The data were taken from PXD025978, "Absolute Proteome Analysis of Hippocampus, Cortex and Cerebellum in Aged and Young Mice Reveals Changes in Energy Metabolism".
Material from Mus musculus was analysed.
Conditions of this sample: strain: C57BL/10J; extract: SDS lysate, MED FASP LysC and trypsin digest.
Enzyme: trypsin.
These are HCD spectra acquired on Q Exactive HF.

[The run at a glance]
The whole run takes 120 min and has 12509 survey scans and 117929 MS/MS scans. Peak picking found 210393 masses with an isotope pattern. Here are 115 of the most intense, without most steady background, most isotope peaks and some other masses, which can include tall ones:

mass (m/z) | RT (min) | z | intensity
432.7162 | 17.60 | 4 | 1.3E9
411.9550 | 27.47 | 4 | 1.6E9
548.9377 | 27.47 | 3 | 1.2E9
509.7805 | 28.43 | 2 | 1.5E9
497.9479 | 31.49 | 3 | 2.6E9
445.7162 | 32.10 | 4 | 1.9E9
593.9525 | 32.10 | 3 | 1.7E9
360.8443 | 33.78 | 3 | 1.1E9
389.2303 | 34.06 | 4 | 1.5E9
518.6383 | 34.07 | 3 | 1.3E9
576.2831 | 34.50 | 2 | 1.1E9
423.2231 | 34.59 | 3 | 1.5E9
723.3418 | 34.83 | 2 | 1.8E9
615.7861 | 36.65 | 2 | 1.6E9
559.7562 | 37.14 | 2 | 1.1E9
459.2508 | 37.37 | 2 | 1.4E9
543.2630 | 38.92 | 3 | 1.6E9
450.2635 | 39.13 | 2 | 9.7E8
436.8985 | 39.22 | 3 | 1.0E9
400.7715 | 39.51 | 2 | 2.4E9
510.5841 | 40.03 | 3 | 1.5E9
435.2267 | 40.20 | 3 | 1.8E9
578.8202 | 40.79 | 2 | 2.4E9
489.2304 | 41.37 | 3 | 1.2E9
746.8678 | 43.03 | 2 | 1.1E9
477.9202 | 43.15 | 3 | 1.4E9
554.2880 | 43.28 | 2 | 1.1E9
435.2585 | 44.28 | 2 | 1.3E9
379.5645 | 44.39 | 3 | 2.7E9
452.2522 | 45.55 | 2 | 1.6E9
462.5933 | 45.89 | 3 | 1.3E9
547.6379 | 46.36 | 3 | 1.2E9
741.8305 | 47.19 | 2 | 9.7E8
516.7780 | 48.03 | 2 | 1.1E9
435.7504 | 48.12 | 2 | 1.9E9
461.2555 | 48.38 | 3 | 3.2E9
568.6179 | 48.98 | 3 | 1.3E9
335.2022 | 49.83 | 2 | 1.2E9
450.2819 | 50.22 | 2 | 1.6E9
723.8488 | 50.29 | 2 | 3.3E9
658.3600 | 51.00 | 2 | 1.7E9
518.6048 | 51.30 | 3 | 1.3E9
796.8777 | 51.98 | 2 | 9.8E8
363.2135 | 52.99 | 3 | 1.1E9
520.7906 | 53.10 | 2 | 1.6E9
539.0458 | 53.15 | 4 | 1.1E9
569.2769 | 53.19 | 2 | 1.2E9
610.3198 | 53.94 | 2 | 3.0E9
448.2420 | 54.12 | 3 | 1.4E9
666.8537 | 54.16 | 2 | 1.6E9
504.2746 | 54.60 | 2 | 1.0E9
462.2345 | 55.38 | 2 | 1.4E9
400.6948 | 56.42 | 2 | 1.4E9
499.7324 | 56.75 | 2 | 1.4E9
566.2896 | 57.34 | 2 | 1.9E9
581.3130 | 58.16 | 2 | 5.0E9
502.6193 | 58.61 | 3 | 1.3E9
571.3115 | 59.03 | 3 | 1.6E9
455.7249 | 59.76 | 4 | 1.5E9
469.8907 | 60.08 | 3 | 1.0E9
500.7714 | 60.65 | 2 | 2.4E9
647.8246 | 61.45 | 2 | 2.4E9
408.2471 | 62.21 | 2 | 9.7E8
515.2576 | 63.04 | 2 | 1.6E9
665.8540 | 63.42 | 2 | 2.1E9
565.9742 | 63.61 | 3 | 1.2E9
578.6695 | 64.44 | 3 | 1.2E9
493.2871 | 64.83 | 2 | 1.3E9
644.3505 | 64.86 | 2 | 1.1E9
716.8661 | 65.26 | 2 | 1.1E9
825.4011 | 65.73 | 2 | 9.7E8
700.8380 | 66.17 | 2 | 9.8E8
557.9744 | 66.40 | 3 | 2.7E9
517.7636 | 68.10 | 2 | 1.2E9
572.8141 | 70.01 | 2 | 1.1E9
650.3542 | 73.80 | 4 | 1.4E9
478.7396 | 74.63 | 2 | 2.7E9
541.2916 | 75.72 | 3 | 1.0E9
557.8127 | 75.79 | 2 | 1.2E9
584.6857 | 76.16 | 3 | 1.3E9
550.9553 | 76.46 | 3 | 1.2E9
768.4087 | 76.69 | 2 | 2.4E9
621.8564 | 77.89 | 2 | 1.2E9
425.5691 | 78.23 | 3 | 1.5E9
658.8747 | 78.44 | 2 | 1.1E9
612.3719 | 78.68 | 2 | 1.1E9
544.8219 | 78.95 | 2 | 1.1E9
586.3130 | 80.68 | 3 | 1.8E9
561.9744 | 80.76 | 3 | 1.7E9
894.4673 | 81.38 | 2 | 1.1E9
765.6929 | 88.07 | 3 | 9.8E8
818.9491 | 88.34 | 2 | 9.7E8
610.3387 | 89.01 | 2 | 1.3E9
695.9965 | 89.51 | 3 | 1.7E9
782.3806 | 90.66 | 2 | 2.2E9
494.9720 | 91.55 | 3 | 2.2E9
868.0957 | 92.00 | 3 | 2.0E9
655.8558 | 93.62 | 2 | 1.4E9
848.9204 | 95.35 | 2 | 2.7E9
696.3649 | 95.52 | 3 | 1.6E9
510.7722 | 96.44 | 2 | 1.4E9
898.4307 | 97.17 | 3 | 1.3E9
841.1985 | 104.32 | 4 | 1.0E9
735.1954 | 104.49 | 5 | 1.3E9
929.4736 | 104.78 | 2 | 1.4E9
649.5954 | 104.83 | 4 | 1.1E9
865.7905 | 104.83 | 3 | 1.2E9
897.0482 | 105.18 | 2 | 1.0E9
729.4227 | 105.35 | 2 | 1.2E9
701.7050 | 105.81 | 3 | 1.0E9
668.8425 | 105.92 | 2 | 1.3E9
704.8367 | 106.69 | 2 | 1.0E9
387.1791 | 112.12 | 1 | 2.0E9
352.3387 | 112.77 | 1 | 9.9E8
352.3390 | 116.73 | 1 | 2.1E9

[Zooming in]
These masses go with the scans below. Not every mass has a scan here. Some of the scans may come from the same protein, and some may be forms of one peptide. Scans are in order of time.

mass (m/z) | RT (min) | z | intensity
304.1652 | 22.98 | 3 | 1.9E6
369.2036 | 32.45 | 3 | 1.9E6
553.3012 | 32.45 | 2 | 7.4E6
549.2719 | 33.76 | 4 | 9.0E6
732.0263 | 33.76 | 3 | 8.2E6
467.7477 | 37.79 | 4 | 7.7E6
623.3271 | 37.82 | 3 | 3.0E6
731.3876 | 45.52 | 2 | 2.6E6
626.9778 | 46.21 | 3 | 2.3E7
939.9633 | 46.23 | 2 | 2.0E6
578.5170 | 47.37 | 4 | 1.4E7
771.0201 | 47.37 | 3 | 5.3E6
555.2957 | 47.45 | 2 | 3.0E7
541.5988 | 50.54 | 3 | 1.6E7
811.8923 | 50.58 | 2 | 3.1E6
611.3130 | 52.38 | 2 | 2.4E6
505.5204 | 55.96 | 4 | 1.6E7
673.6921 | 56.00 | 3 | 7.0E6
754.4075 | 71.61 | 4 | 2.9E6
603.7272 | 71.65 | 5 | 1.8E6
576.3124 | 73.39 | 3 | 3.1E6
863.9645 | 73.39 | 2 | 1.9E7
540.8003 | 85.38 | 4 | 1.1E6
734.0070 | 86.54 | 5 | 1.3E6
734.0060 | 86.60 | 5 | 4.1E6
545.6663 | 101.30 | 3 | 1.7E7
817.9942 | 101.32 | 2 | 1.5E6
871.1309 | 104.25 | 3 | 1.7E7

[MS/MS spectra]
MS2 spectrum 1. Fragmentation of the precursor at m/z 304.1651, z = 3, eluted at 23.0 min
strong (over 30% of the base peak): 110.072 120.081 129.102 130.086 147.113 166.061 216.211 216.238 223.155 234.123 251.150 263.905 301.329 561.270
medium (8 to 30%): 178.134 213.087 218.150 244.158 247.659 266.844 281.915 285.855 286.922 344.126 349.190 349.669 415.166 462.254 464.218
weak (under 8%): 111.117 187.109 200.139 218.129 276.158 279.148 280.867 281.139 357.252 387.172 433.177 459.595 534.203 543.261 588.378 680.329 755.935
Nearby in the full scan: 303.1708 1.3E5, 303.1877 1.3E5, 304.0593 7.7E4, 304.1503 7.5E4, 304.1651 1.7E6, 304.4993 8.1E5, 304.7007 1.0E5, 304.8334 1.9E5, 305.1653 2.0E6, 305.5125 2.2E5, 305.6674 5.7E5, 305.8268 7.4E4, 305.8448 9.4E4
Fragment annotation: 561.270 y5; 110.072 H immonium; 129.102 y1-H2O; 130.086 y1-NH3; 147.113 y1; 349.669 y6++; 349.190 y3; 344.126 int. PDM; 218.150 y2; 415.166 int. PDMA; 464.218 y4; 543.261 y5-H2O; 281.139 y5++; 200.139 y2-H2O
Rank 1: VLHPDMAK, almost certain

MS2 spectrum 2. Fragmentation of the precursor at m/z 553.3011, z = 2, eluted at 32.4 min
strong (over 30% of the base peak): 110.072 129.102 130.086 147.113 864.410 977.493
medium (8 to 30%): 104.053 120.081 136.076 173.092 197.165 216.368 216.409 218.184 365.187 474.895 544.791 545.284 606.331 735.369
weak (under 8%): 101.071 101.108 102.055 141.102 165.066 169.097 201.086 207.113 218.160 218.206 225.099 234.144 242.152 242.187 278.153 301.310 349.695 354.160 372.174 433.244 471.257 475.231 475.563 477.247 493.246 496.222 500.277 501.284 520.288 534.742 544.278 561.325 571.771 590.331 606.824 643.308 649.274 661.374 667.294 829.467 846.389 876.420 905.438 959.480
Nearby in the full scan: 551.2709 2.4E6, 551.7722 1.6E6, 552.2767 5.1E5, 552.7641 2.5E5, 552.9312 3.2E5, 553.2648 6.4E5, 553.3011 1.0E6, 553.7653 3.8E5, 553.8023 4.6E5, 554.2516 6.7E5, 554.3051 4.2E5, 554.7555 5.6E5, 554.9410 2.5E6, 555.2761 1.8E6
Fragment annotation: 129.102 y1-H2O; 147.113 y1; 864.410 y7; 977.493 y8; 130.086 y1-NH3; 544.791 prec-NH3++; 365.187 y3; 606.331 y5; 735.369 y6; 104.053 M immonium; 242.187 b2; 101.108 a1; 102.055 E immonium; 278.153 y2; 493.246 y4; 475.231 y4-H2O; 372.174 int. LEE; 846.389 y7-H2O; 101.071 Q immonium; 959.480 b8; 500.277 b4
Rank 1: KLEELQSMK, almost certain

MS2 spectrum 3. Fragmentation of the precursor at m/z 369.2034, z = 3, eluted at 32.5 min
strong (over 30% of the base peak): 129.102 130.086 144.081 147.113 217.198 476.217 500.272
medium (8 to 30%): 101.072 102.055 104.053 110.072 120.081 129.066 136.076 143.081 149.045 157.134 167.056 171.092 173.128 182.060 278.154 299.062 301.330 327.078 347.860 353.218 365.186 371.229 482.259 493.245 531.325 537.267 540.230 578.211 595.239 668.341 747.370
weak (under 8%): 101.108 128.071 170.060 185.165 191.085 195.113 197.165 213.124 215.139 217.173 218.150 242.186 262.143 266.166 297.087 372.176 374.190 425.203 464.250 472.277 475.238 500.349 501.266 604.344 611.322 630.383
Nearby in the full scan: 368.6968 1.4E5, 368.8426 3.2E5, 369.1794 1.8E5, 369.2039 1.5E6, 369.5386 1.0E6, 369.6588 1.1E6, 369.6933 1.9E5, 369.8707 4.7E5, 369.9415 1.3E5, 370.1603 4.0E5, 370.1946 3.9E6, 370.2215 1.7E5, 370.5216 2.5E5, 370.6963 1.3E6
Same neutral mass as scan 2, in a different charge state and at about the same time. Recurring here: that scan's b2, b4, y1, y2, y3 and y4.
Fragment annotation: 147.113 y1; 129.102 y1-H2O; 130.086 y1-NH3; 476.217 y4-NH3; 500.272 b4; 365.186 y3; 101.072 Q immonium; 104.053 M immonium; 278.154 y2; 371.229 b3; 102.055 E immonium; 482.259 b4-H2O; 353.218 b3-H2O; 493.245 y4; 242.186 b2; 475.238 y4-H2O; 472.277 a4; 101.108 a1; 372.176 int. LEE
Rank 1: KLEELQSMK, almost certain

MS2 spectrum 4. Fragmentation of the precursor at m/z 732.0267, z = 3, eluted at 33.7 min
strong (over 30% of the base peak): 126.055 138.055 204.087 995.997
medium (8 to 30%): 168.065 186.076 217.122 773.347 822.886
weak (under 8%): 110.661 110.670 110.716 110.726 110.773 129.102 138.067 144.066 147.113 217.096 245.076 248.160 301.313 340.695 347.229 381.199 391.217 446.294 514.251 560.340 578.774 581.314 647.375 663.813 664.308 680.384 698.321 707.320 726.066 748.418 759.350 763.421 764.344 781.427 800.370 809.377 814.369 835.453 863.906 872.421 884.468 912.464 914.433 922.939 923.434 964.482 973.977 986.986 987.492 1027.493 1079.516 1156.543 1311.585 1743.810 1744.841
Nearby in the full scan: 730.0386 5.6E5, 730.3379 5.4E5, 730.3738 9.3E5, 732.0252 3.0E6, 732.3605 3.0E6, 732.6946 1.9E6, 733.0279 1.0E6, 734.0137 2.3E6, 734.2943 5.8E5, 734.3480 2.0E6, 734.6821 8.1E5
Fragment annotation: 995.997 Y0++; 204.087 oxonium HexNAc; 138.055 oxonium HexNAc fragment; 168.065 oxonium HexNAc-2H2O; 186.076 oxonium HexNAc-H2O; 822.886 b15++; 773.347 b14++; 248.160 y2; 144.066 oxonium HexNAc fragment; 347.229 y3; 680.384 b6; 835.453 y8; 1027.493 b9; 764.344 b14-H2O++; 872.421 b16++; 147.113 y1; 707.320 b13-H2O++; 1743.810 b16; 1079.516 y10; 578.774 b10++; 964.482 y9; 923.434 b17++ 13C; 514.251 b9++; 914.433 b17-NH3++; 129.102 y1-H2O; 748.418 y7; 391.217 b7++; 922.939 b17++; 560.340 y5; 1156.543 b10; 1311.585 y12; 664.308 b12-NH3++; 581.314 b5; 781.427 b7; 381.199 b3; 814.369 b15-NH3++; 340.695 b6++; 763.421 b7-H2O; 245.076 int. DE; 912.464 b8; 663.813 b12-H2O++; 446.294 y4; 863.906 b16-NH3++; 647.375 y6
Rank 1: SHRTVVTMDESTSNVVTK with O-linked sugar of composition HexNAc1 (+203.079 Da) (unlocalised), highly likely

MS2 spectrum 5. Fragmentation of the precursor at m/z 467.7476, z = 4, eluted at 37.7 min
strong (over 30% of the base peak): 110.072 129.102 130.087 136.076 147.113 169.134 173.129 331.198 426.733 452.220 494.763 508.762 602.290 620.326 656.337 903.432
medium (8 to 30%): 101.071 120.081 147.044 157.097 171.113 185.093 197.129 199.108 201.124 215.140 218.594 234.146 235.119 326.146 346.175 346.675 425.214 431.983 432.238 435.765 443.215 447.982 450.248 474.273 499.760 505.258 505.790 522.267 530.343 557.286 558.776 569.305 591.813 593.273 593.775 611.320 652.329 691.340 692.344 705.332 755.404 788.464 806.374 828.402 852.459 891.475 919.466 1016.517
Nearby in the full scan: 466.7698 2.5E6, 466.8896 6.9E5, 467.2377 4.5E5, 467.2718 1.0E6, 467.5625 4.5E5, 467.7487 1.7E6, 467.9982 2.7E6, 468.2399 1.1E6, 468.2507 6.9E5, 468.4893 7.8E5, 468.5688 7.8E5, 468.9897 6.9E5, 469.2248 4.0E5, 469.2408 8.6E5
Fragment annotation: 136.076 Y immonium; 903.432 b9; 656.337 y6; 110.072 H immonium; 331.198 y3; 147.113 y1; 452.220 b9++; 129.102 y1-H2O; 508.762 b10++; 130.087 y1-NH3; 169.134 int. PV-CO; 426.733 y8++; 852.459 y8; 692.344 b14-NH3++; 755.404 y7; 474.273 y9-H2O++; 197.129 int. PV; 326.146 int. STH; 171.113 a2; 234.146 y2; 522.267 int. PVSTH; 450.248 y4-H2O; 1016.517 b10; 157.097 y3-H2O++; 557.286 b11++; 828.402 b8-H2O; 443.215 b9-H2O++; 425.214 int. VSTH; 235.119 int. HP; 199.108 b2; 499.760 b10-H2O++; 185.093 int. SP; 569.305 y5
Rank 1: PTYRSPSGGLPVSTHPSK, almost certain

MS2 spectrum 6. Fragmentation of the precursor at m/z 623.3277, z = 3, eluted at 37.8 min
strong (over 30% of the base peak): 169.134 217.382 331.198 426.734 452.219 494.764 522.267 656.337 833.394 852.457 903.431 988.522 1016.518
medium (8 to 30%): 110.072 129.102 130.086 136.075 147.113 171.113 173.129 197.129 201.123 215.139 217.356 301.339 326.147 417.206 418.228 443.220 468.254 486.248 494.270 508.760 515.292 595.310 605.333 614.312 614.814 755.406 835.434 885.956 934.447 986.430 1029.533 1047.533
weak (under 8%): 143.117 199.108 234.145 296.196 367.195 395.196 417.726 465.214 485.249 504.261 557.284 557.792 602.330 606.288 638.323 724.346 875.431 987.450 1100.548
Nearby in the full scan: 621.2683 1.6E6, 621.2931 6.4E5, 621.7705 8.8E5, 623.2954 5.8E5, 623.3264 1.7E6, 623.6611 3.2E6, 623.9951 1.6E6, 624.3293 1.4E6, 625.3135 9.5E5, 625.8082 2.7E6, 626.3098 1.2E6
Same neutral mass as scan 5, in a different charge state and at about the same time. Shared peaks include that scan's b11++, y1, y2, y3, y6, y7, y8 and y8++.
Fragment annotation: 903.431 b9; 852.457 y8; 426.734 y8++; 1016.518 b10; 656.337 y6; 988.522 a10; 331.198 y3; 169.134 int. PV-CO; 522.267 int. PVSTH; 452.219 b9++; 755.406 y7; 129.102 y1-H2O; 110.072 H immonium; 147.113 y1; 197.129 int. PV; 136.075 Y immonium; 130.086 y1-NH3; 885.956 y17++; 508.760 b10++; 835.434 y16++; 171.113 a2; 468.254 y4; 443.220 b9-H2O++; 326.147 int. STH; 395.196 b7++; 234.145 y2; 417.726 y8-H2O++; 638.323 y6-H2O; 875.431 a9; 199.108 b2; 557.284 b11++
Rank 1: PTYRSPSGGLPVSTHPSK, almost certain

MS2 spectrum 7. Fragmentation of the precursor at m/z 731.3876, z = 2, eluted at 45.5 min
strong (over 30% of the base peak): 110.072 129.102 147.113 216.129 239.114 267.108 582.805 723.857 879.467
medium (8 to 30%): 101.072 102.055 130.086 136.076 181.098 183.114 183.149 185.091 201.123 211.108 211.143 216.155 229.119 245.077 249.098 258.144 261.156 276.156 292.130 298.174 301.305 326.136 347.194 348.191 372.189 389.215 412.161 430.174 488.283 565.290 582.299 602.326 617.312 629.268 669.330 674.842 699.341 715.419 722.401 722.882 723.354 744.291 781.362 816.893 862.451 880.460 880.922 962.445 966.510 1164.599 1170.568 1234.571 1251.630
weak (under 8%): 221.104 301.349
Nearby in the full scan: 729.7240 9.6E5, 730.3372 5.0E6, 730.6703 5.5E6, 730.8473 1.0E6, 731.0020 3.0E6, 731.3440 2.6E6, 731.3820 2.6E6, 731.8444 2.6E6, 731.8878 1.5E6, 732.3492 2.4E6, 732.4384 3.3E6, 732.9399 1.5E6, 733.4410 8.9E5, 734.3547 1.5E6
Fragment annotation: 110.072 H immonium; 147.113 y1; 129.102 y1-H2O; 582.805 y11++; 879.467 y8; 1164.599 y11; 1251.630 y12; 582.299 y5; 130.086 y1-NH3; 201.123 int. LS; 261.156 y2; 298.174 b3; 674.842 y13++; 211.143 b2; 183.149 a2; 669.330 y6; 185.091 int. PS; 348.191 y3; 722.882 prec-NH3++; 617.312 y12-H2O++; 183.114 int. LS-H2O
Rank 1: LPSPTSPLSPHSNK, almost certain
Apparently also in the isolation window: EVDEQM(+15.99)LNVQNK, 2+, precursor 731.85. Ions: 229.119 b2; 389.215 y3; 488.283 y4; 602.326 y5; 1234.571 y10

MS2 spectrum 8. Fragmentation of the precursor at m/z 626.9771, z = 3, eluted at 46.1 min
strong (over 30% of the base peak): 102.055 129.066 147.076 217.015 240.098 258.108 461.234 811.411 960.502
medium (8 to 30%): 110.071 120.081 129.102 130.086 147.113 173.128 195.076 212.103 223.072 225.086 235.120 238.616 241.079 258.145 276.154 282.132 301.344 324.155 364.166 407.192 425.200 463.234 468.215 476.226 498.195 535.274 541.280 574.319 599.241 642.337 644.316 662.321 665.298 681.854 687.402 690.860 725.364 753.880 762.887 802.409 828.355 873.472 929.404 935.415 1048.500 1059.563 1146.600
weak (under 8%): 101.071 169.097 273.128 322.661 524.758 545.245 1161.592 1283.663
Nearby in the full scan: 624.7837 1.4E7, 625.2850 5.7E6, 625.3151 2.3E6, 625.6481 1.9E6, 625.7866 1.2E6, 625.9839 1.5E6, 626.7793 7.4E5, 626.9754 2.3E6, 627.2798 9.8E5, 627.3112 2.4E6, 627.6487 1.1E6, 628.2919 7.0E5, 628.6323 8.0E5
Fragment annotation: 811.411 y16++; 240.098 b2-H2O; 960.502 y9; 461.234 y4; 258.108 b2; 102.055 a1; 574.319 y5; 1146.600 y11; 690.860 y13++; 147.113 y1; 642.337 y12++; 241.079 b2-NH3; 802.409 y16-H2O++; 129.102 y1-H2O; 541.280 y16+++; 235.120 int. PH; 110.071 H immonium; 1059.563 y10; 476.226 int. PGSPH; 687.402 y6; 873.472 y8; 276.154 y2; 258.145 y2-H2O; 130.086 y1-NH3; 762.887 y15++; 725.364 y14-H2O++; 681.854 y13-H2O++; 753.880 y15-H2O++; 101.071 Q immonium; 1283.663 y12
Rank 1: EQPGSPHSVSGEILGQEK, almost certain

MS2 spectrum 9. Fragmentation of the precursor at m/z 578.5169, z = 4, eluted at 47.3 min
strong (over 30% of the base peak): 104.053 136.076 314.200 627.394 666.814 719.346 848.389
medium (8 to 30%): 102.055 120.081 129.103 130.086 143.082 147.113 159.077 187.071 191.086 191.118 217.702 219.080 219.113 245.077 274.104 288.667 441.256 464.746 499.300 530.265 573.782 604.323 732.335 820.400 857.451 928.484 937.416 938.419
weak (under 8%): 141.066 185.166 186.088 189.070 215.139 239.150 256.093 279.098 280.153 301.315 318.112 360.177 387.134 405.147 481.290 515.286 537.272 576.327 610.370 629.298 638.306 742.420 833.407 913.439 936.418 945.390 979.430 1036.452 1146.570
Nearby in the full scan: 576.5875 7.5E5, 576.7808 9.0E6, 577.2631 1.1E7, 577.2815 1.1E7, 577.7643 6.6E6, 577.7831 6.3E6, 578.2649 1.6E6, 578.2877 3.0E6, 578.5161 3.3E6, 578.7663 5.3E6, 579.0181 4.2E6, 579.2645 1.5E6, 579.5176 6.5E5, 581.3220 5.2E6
Fragment annotation: 627.394 y5; 848.389 b7; 719.346 b6; 666.814 y12++; 104.053 M immonium; 314.200 y5++; 136.076 Y immonium; 573.782 y10++; 441.256 b4; 120.081 b2-NH3++; 187.071 int. GE; 147.113 y1; 102.055 E immonium; 928.484 y8; 129.103 y1-H2O; 274.104 int. GES; 191.086 int. SM-CO; 464.746 y8++; 820.400 a7; 130.086 y1-NH3; 604.323 b5; 732.335 y13++; 530.265 y9++; 159.077 int. GE-CO; 245.077 int. DE; 219.080 int. SM; 857.451 y7; 638.306 y11++; 360.177 b6++; 239.150 b2-NH3; 742.420 y6; 279.098 int. YD; 576.327 a5; 481.290 int. PRNL; 610.370 y5-NH3; 1036.452 b9; 256.093 int. GES-H2O; 405.147 int. MGES; 189.070 int. MG; 318.112 int. EMG; 629.298 y11-H2O++; 979.430 b8; 186.088 int. GQ
Rank 1: VRGQYDEMGESMADDPRNLK, almost certain

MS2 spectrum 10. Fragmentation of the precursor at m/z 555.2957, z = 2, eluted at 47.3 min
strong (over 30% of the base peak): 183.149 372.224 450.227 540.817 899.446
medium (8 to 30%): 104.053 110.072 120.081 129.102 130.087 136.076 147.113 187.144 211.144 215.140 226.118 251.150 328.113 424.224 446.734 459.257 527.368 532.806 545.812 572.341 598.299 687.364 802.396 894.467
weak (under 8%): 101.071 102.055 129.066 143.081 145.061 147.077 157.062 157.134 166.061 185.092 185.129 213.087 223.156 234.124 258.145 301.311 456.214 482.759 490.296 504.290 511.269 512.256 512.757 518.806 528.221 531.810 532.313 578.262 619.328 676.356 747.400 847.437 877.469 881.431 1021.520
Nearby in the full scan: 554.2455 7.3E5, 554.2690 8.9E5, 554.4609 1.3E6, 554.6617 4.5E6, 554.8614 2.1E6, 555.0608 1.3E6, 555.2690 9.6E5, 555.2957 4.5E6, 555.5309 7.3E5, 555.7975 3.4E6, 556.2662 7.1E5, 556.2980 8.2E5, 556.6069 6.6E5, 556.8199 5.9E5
Fragment annotation: 183.149 a2; 899.446 y8; 372.224 y3; 450.227 y8++; 211.144 b2; 147.113 y1; 129.102 y1-H2O; 459.257 y4; 802.396 y7; 130.087 y1-NH3; 687.364 y6; 226.118 int. PQ; 328.113 int. PDD; 572.341 y5; 101.071 Q immonium; 213.087 int. PD; 258.145 y2-NH3; 185.092 int. SP; 881.431 y8-H2O
Rank 1: PLPDDISPQK, almost certain

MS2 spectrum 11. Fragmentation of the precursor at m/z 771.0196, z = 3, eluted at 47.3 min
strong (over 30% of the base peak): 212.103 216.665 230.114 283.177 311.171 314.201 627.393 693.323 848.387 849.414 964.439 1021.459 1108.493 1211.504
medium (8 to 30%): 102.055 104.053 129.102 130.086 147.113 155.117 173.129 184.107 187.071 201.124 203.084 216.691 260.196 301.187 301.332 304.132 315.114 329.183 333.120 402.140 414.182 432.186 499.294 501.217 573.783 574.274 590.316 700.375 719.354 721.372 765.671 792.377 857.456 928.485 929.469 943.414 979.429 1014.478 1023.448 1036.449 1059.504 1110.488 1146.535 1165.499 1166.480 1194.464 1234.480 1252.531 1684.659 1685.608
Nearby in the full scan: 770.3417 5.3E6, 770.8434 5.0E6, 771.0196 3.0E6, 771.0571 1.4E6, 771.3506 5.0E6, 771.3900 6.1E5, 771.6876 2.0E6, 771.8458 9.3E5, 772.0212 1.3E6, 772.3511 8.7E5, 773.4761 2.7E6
The same neutral mass as scan 9, in a different charge state and at about the same time. Recurring here: that scan's b8, b9, y1, y5, y5++, y7, y8 and y10++.
Fragment annotation: 627.393 y5; 314.201 y5++; 848.387 b7; 104.053 M immonium; 928.485 y8; 147.113 y1; 979.429 b8; 129.102 y1-H2O; 573.783 y10++; 1252.531 b11; 719.354 b6; 1165.499 b10; 1036.449 b9; 1684.659 b15; 260.196 y2; 130.086 y1-NH3; 102.055 E immonium; 857.456 y7
Rank 1: VRGQYDEMGESMADDPRNLK, almost certain

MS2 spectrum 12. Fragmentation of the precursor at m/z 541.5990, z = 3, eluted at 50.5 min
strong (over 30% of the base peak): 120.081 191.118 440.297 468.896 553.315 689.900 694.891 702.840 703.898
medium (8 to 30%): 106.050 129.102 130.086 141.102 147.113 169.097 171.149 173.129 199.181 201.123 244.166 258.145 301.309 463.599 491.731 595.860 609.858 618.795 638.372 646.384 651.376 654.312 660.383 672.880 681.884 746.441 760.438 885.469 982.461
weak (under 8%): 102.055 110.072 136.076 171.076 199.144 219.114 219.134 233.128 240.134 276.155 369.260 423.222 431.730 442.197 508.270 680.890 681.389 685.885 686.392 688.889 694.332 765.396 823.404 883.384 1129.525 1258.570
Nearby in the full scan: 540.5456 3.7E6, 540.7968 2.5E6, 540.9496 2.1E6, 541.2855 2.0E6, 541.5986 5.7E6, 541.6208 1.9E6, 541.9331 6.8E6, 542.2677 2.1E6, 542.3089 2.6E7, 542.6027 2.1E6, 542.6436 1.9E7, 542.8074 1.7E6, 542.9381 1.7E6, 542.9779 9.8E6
Fragment annotation: 120.081 F immonium; 191.118 a2; 702.840 y12++; 468.896 y12+++; 147.113 y1; 654.312 y11++; 129.102 y1-H2O; 130.086 y1-NH3; 618.795 y10++; 258.145 y2-H2O; 219.114 b2; 423.222 y3; 276.155 y2; 102.055 E immonium; 240.134 int. PAA; 694.332 y12-NH3++
Rank 1: AFPAANERDEVFEK, highly likely

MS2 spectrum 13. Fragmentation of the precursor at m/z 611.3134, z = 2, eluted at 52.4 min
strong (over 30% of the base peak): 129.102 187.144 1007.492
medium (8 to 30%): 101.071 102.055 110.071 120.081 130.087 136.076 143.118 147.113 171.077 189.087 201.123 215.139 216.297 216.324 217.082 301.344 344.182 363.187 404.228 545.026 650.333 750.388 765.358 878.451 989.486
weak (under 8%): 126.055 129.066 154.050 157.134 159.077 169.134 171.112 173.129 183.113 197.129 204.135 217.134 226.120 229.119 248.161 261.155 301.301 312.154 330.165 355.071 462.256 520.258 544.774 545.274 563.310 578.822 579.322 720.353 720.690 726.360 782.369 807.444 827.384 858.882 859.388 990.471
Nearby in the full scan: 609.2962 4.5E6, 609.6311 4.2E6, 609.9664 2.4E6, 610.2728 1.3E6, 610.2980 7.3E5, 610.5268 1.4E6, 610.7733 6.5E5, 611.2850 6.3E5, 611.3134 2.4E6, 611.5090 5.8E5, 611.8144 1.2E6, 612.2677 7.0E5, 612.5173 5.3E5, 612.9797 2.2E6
Fragment annotation: 187.144 a2; 1007.492 y9; 129.102 y1-H2O; 215.139 b2; 147.113 y1; 189.087 int. ST; 217.082 int. TD; 878.451 y8; 130.087 y1-NH3; 765.358 y7; 650.333 y6; 344.182 b3; 102.055 E immonium; 363.187 y3; 989.486 y9-H2O; 171.077 int. ST-H2O; 201.123 int. TV; 173.129 int. TV-CO; 197.129 b2-H2O; 229.119 int. LN(+0.98); 462.256 y4; 183.113 int. TV-H2O; 563.310 y5; 990.471 y9-NH3
Rank 1: TIELN(+0.98)STVTDK, almost certain

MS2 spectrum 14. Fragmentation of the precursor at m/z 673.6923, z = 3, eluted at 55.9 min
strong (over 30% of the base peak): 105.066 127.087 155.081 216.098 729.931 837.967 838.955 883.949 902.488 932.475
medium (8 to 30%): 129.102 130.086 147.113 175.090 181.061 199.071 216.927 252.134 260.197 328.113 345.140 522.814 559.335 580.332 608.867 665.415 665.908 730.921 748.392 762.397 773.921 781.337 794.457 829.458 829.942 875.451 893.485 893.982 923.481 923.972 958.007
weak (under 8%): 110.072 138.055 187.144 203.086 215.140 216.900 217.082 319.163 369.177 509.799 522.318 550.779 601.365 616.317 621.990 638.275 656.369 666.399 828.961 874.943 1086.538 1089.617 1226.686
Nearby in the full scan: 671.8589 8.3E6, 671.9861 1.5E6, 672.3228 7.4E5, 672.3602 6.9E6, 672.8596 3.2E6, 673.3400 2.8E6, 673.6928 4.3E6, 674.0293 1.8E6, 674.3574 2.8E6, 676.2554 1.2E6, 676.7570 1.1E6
Fragment annotation: 902.488 y17++; 837.967 y16++; 216.098 b2; 729.931 y14++; 608.867 y12++; 893.982 y17-NH3++; 147.113 y1; 794.457 y15++; 665.415 y13++; 893.485 y17-H2O++; 129.102 y1-H2O; 559.335 y11++; 345.140 b3; 199.071 b2-NH3; 958.007 y18-NH3++; 130.086 y1-NH3; 829.458 y16-NH3++; 328.113 b3-NH3; 509.799 y10++; 828.961 y16-H2O++; 217.082 int. ES
Rank 1: SQESEELVVAGGGGLRRFK, almost certain

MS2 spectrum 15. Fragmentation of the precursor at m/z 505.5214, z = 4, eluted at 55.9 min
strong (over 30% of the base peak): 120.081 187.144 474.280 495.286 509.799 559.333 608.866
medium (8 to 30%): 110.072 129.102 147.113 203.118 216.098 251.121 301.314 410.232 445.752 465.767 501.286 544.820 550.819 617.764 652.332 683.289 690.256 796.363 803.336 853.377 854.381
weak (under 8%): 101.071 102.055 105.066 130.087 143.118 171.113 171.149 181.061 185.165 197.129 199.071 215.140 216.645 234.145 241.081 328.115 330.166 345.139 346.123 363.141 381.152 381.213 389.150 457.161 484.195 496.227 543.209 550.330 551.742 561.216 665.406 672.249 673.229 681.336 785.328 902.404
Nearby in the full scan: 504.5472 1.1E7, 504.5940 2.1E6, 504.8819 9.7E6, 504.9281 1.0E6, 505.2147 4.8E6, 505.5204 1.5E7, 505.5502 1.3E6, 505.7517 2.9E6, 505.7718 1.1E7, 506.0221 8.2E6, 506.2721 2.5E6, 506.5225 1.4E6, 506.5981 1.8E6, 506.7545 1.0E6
Same neutral mass as scan 14, in a different charge state and at about the same time. The peaks in common include that scan's b2, b3, y1, y10++, y11++, y12++ and y13++.
Fragment annotation: 559.333 y11++; 509.799 y10++; 120.081 F immonium; 474.280 y9++; 608.866 y12++; 690.256 b6; 129.102 y1-H2O; 501.286 y10-NH3++; 216.098 b2; 147.113 y1; 803.336 b7; 550.819 y11-NH3++; 465.767 y9-NH3++; 785.328 b7-H2O; 346.123 int. ESE; 345.139 b3; 130.087 y1-NH3; 328.115 b3-NH3; 672.249 b6-H2O; 143.118 int. VA-CO; 665.406 y13++; 101.071 Q immonium; 902.404 b8; 199.071 b2-NH3; 543.209 b5-H2O; 673.229 b6-NH3; 171.113 int. VA; 102.055 E immonium; 561.216 b5
Rank 1: SQESEELVVAGGGGLRRFK, almost certain

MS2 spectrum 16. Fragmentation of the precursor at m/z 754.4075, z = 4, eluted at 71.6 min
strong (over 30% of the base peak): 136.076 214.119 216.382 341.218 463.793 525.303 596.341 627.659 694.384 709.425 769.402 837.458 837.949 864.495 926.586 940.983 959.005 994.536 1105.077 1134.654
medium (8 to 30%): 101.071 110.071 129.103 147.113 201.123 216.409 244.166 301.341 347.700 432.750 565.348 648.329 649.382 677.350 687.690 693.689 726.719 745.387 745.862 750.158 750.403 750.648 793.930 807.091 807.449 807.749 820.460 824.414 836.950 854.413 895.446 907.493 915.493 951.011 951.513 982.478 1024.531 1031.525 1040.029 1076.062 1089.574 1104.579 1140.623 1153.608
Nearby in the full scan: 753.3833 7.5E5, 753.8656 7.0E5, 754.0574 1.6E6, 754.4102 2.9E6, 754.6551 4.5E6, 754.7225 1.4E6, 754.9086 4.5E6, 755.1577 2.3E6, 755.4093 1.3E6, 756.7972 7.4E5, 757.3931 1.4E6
Fragment annotation: 694.384 b6; 341.218 y3; 627.659 b17+++; 136.076 Y immonium; 769.402 b21+++; 525.303 y5; 864.495 b8; 940.983 b17++; 709.425 y7; 1134.654 y11; 596.341 y6; 1105.077 y21++ 13C; 994.536 y19++; 1089.574 b20++; 147.113 y1; 750.403 prec-NH3++++ 13C; 201.123 int. TV; 693.689 b19+++; 1076.062 y20++; 1104.579 y21++; 951.513 y18++ 13C; 101.071 Q immonium; 1040.029 b19++; 129.103 y1-H2O; 565.348 b5; 244.166 y2; 1031.525 b19-NH3++; 110.071 H immonium; 1153.608 b21++; 750.158 prec-NH3++++; 432.750 b8++; 726.719 b20+++; 807.091 b22+++; 820.460 y8-NH3; 951.011 y18++; 750.648 prec-NH3++++ 13C2; 677.350 b6-NH3; 907.493 y17++; 347.700 b6++
Rank 1: RPTPLEIGYSSSHLRADPTVQLAPSPPK, almost certain

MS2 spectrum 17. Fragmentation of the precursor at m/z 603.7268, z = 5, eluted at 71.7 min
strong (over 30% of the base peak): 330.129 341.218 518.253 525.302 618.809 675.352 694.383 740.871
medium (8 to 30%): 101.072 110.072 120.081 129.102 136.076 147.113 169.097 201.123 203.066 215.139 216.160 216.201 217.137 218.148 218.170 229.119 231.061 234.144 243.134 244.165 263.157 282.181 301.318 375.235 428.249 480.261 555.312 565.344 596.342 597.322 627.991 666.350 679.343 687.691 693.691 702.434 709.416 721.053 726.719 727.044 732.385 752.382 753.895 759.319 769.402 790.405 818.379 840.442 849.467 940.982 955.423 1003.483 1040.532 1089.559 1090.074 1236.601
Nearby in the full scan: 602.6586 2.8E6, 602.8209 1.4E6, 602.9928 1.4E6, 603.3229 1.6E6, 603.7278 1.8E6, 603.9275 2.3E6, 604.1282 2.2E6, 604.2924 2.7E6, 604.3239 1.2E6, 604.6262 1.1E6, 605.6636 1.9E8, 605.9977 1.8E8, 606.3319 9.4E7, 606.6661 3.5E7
The same neutral mass as scan 16, at another charge and at about the same time. Recurring here: scan 16's b20+++, b21+++, y1, y2, y3, y5, y6 and y7.
Fragment annotation: 341.218 y3; 525.302 y5; 694.383 b6; 769.402 b21+++; 693.691 b19+++; 101.072 Q immonium; 129.102 y1-H2O; 147.113 y1; 136.076 Y immonium; 940.982 b17++; 110.072 H immonium; 726.719 b20+++; 244.165 y2; 263.157 y5++; 596.342 y6; 1089.559 b20++; 565.344 b5; 428.249 y4; 709.416 y7; 282.181 int. LAP
Rank 1: RPTPLEIGYSSSHLRADPTVQLAPSPPK, highly likely

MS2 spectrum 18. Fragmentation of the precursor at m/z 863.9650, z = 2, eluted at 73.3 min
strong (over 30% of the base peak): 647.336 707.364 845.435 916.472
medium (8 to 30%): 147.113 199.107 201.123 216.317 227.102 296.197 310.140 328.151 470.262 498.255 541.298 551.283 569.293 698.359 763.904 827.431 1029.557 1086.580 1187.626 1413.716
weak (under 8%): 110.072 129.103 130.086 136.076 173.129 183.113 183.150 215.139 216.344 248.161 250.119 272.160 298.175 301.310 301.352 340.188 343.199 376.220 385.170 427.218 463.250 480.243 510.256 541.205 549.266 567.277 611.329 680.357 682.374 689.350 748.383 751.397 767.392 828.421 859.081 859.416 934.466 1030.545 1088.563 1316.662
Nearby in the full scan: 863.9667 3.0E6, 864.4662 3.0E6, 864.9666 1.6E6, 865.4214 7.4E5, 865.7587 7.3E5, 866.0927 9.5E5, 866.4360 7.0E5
Fragment annotation: 845.435 y8; 916.472 y9; 647.336 y6; 707.364 y14++; 227.102 int. PE; 1086.580 y11; 1413.716 y14; 569.293 int. PETGLA; 1187.626 y12; 328.151 int. PET; 498.255 int. PETGL; 201.123 b2; 296.197 b3-H2O; 147.113 y1; 199.107 int. PT; 1029.557 y10; 827.431 y8-H2O; 763.904 y15++; 310.140 int. PET-H2O; 385.170 int. PETG; 129.103 y1-H2O; 680.357 b7-H2O; 173.129 a2; 130.086 y1-NH3; 1316.662 y13; 183.113 b2-H2O; 248.161 y2; 340.188 int. LPE; 343.199 int. TGLA; 748.383 y7; 272.160 int. TGL; 463.250 y4; 298.175 int. SLP; 376.220 y3; 427.218 int. SLPE
Rank 1: ISLPETGLAPTPSSQTK, almost certain

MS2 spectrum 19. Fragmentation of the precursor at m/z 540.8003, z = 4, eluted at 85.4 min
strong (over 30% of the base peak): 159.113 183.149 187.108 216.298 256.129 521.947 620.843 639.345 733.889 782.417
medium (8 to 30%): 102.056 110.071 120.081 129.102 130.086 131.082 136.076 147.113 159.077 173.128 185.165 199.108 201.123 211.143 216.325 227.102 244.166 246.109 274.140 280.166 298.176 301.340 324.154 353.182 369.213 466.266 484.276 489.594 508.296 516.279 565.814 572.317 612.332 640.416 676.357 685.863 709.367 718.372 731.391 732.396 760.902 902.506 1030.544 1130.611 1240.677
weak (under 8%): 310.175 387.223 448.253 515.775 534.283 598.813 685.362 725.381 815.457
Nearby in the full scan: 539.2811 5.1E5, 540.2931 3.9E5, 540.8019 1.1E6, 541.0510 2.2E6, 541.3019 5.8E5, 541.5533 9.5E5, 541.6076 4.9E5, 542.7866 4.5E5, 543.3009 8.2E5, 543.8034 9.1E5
Fragment annotation: 521.947 y13+++; 782.417 y13++; 159.113 a2; 620.843 y10++; 733.889 y12++; 183.149 int. IP-CO; 256.129 b3-H2O; 187.108 b2; 173.128 int. SI-CO; 147.113 y1; 211.143 int. IP; 369.213 b4-H2O; 227.102 int. PE; 129.102 y1-H2O; 1240.677 y10; 466.266 b5-H2O; 324.154 int. PPE; 484.276 b5; 201.123 int. SI; 274.140 b3; 130.086 y1-NH3; 199.108 int. PE-CO; 489.594 y12+++; 110.071 H immonium; 676.357 y11-H2O++; 1030.544 y8; 685.863 y11++ 13C; 731.391 y5; 572.317 y9++; 102.056 E immonium; 298.176 int. SIP; 136.076 Y immonium; 612.332 y10-NH3++; 280.166 int. SIP-H2O; 516.279 y8++ 13C; 387.223 b4; 685.362 y11++; 515.775 y8++; 310.175 y2; 725.381 y12-NH3++
Rank 1: SVSIPIPPEPLALDRHQYK, almost certain

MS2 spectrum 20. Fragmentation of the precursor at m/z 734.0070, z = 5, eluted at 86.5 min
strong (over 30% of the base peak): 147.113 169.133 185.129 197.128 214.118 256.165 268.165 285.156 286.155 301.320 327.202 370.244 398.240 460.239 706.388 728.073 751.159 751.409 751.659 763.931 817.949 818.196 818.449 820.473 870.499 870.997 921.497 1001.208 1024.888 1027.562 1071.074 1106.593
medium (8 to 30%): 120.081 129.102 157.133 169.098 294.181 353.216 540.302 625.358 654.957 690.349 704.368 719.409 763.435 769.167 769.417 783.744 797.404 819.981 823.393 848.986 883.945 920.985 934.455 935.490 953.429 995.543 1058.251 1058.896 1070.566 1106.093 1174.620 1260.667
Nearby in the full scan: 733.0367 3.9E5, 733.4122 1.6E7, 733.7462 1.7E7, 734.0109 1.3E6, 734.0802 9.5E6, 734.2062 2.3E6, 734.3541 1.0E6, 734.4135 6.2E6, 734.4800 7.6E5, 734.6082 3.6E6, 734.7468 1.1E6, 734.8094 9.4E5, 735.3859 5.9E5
Fragment annotation: 1001.208 y30+++; 268.165 int. APV; 327.202 b4; 1024.888 y31+++; 256.165 b3; 285.156 int. AAAA; 185.129 b2; 1027.562 b32+++; 214.118 int. AAA; 763.931 b17++; 1106.593 y22++ 13C; 398.240 b5; 147.113 y1; 370.244 a5; 1071.074 y21++ 13C; 129.102 y1-H2O; 1174.620 y23++; 719.409 b16-H2O++; 1106.093 y22++; 157.133 a2; 1070.566 y21++; 1260.667 y25++
Rank 1: LAAAAPVAPTAIVTAHADAIPTVEATAARRSN(+0.98)GLPATK, about even

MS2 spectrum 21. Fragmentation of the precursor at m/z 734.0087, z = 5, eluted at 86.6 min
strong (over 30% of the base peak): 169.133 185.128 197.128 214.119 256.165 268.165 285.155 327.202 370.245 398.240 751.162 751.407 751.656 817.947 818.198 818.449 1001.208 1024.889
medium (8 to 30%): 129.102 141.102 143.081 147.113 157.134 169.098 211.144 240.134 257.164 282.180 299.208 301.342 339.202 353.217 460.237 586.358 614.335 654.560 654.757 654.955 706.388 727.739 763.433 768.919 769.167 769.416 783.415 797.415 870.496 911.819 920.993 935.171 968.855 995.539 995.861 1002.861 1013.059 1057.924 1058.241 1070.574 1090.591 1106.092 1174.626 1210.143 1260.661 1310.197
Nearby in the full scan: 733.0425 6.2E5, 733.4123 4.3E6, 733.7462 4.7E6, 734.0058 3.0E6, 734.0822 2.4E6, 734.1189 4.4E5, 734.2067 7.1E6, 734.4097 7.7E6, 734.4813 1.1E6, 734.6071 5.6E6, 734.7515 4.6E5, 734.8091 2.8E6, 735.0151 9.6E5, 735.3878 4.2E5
Fragment annotation: 1001.208 y30+++; 1024.889 y31+++; 268.165 int. APV; 327.202 b4; 256.165 b3; 285.155 int. AAAA; 185.128 b2; 214.119 int. AAA; 398.240 b5; 370.245 a5; 1174.626 y23++; 920.993 y18++; 1106.092 y22++; 299.208 a4; 157.134 a2; 1070.574 y21++; 282.180 int. AIP; 147.113 y1; 339.202 int. AAPV; 1260.661 y25++; 783.415 y23+++; 1310.197 y26++; 968.855 y29+++; 1057.924 y32+++; 586.358 y6; 935.171 y28+++; 129.102 y1-H2O; 1013.059 y20++; 1210.143 y24++; 240.134 int. AAP; 614.335 y18+++
Rank 1: LAAAAPVAPTAIVTAHADAIPTVEATAARRSN(+0.98)GLPATK, more likely than not

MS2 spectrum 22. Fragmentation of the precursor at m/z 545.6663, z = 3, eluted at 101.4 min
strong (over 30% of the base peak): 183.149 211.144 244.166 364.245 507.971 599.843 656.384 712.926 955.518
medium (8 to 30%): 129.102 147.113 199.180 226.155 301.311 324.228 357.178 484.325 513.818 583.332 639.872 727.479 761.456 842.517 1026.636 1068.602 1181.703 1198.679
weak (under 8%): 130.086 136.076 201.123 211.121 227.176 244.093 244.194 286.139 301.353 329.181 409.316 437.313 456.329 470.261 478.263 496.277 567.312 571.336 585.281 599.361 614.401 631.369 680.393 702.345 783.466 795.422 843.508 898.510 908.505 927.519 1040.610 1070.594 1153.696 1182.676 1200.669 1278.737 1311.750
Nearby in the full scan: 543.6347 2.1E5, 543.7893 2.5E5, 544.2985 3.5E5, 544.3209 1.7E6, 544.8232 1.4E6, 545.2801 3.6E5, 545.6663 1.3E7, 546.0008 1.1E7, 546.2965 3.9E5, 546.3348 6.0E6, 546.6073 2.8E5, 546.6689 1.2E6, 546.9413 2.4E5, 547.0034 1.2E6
Fragment annotation: 244.166 y2; 211.144 b2; 183.149 a2; 656.384 y12++; 364.245 y6++; 599.843 y11++; 507.971 y14+++; 712.926 y13++; 324.228 b3; 1198.679 y11; 199.180 int. LI-CO; 226.155 y2-H2O; 842.517 y7; 727.479 y6; 129.102 y1-H2O; 513.818 y9++; 484.325 int. LRTI; 147.113 y1; 761.456 y14++; 1026.636 y9; 357.178 int. IGDA; 639.872 b12++; 286.139 int. IGD; 437.313 b4; 1311.750 y12; 227.176 int. LI; 409.316 a4; 571.336 y10++; 244.093 int. GDA; 567.312 int. PLIGDA; 1278.737 b12; 680.393 b7; 130.086 y1-NH3; 908.505 b9; 614.401 y5; 631.369 b12-NH3++; 496.277 int. PLIGD
Rank 1: LPLIGDAIDLRTIPK, almost certain

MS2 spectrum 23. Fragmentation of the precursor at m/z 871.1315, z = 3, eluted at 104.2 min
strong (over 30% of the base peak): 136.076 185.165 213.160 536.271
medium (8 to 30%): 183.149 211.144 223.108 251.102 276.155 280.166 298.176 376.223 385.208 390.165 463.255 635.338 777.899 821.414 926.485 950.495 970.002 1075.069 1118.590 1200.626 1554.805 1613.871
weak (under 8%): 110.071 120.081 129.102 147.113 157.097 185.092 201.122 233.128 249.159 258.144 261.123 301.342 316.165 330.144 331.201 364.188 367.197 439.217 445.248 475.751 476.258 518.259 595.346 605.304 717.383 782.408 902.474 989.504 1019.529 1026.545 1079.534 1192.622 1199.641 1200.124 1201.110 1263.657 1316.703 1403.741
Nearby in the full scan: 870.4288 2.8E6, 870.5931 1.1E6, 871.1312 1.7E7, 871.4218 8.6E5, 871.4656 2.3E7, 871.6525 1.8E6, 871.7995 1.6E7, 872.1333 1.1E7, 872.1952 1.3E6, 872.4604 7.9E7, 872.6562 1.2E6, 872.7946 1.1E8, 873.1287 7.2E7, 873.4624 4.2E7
Fragment annotation: 536.271 y4; 185.165 a2; 213.160 b2; 136.076 Y immonium; 926.485 y17++; 298.176 int. SPI; 950.495 y8; 970.002 y18++; 1075.069 y20++; 183.149 int. PI-CO; 251.102 int. YS; 376.223 b3; 211.144 int. PI; 777.899 y14++; 390.165 int. PYE; 1554.805 y14; 1200.626 y22++ 13C; 385.208 int. SPIS; 276.155 y2; 635.338 y5; 1118.590 y21++; 223.108 int. YS-CO; 463.255 b4; 280.166 int. SPI-H2O; 821.414 y15++; 1192.622 y10; 147.113 y1; 605.304 int. PGHALE; 120.081 F immonium; 1079.534 y9; 595.346 int. PISPLS; 261.123 int. PY; 258.144 y2-H2O; 1263.657 y11; 1200.124 y22++; 185.092 int. SP; 129.102 y1-H2O; 364.188 int. LYS; 110.071 H immonium; 476.258 int. PGHAL; 233.128 int. PY-CO; 782.408 y6; 1026.545 y19++; 157.097 int. SP-CO; 201.122 int. IS; 518.259 y4-H2O; 445.248 b4-H2O; 316.165 int. PAF; 439.217 y3; 475.751 y8++
Rank 1: VLYSPISPLSPGHALEPAFVPYEK, almost certain

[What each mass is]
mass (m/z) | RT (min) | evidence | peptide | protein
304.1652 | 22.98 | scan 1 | VLHPDMAK | Pclo
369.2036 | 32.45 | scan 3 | KLEELQSMK | Pclo
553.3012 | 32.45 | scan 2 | KLEELQSMK | Pclo
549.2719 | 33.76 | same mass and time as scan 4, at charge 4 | SHRTVVTMDESTSNVVTK with O-linked sugar of composition HexNAc1 (+203.079 Da) (unlocalised) | Pclo
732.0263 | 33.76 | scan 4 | SHRTVVTMDESTSNVVTK, carrying O-linked sugar of composition HexNAc1 (+203.079 Da) at an undetermined site | Pclo
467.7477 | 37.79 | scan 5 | PTYRSPSGGLPVSTHPSK | Pclo
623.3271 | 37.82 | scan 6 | PTYRSPSGGLPVSTHPSK | Pclo
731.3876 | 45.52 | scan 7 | LPSPTSPLSPHSNK | Pclo
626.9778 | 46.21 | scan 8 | EQPGSPHSVSGEILGQEK | Pclo
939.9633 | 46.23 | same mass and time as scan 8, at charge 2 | EQPGSPHSVSGEILGQEK | Pclo
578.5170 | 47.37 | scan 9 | VRGQYDEMGESMADDPRNLK | Pclo
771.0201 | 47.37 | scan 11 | VRGQYDEMGESMADDPRNLK | Pclo
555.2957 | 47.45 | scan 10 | PLPDDISPQK | Pclo
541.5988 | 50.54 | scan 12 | AFPAANERDEVFEK | Pclo
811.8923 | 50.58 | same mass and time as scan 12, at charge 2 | AFPAANERDEVFEK | Pclo
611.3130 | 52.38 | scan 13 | TIELN(+0.98)STVTDK | Pclo
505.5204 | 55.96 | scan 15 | SQESEELVVAGGGGLRRFK | Pclo
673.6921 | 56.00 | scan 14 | SQESEELVVAGGGGLRRFK | Pclo
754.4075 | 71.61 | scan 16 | RPTPLEIGYSSSHLRADPTVQLAPSPPK | Pclo
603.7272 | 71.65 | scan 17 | RPTPLEIGYSSSHLRADPTVQLAPSPPK | Pclo
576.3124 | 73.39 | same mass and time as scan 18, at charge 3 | ISLPETGLAPTPSSQTK | Pclo
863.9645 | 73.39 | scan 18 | ISLPETGLAPTPSSQTK | Pclo
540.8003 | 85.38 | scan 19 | SVSIPIPPEPLALDRHQYK | Pclo
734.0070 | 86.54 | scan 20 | LAAAAPVAPTAIVTAHADAIPTVEATAARRSN(+0.98)GLPATK (uncertain) | Pclo, if the peptide is right
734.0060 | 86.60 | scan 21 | LAAAAPVAPTAIVTAHADAIPTVEATAARRSN(+0.98)GLPATK (uncertain) | Pclo, if the peptide is right
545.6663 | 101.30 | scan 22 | LPLIGDAIDLRTIPK | Pclo
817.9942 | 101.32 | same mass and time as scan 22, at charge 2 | LPLIGDAIDLRTIPK | Pclo
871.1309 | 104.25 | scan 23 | VLYSPISPLSPGHALEPAFVPYEK | Pclo

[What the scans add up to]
- Scans 1, 2, 3, 4, 5, 6, 7, 8, 9, 10, 11, 12, 13, 14, 15, 16, 17, 18, 19, 22 and 23: 16 peptides of Protein piccolo (Pclo, Q9QYX7). These scans cover residues 1585-1614, 1865-1878, 2267-2319, 2487-2500, 2626-2644, 2649-2663, 2833-2850, 3185-3193, 3348-3367, 3521-3548 and 3552-3593 of its 5068 residues. Scans 20 and 21 may belong here too.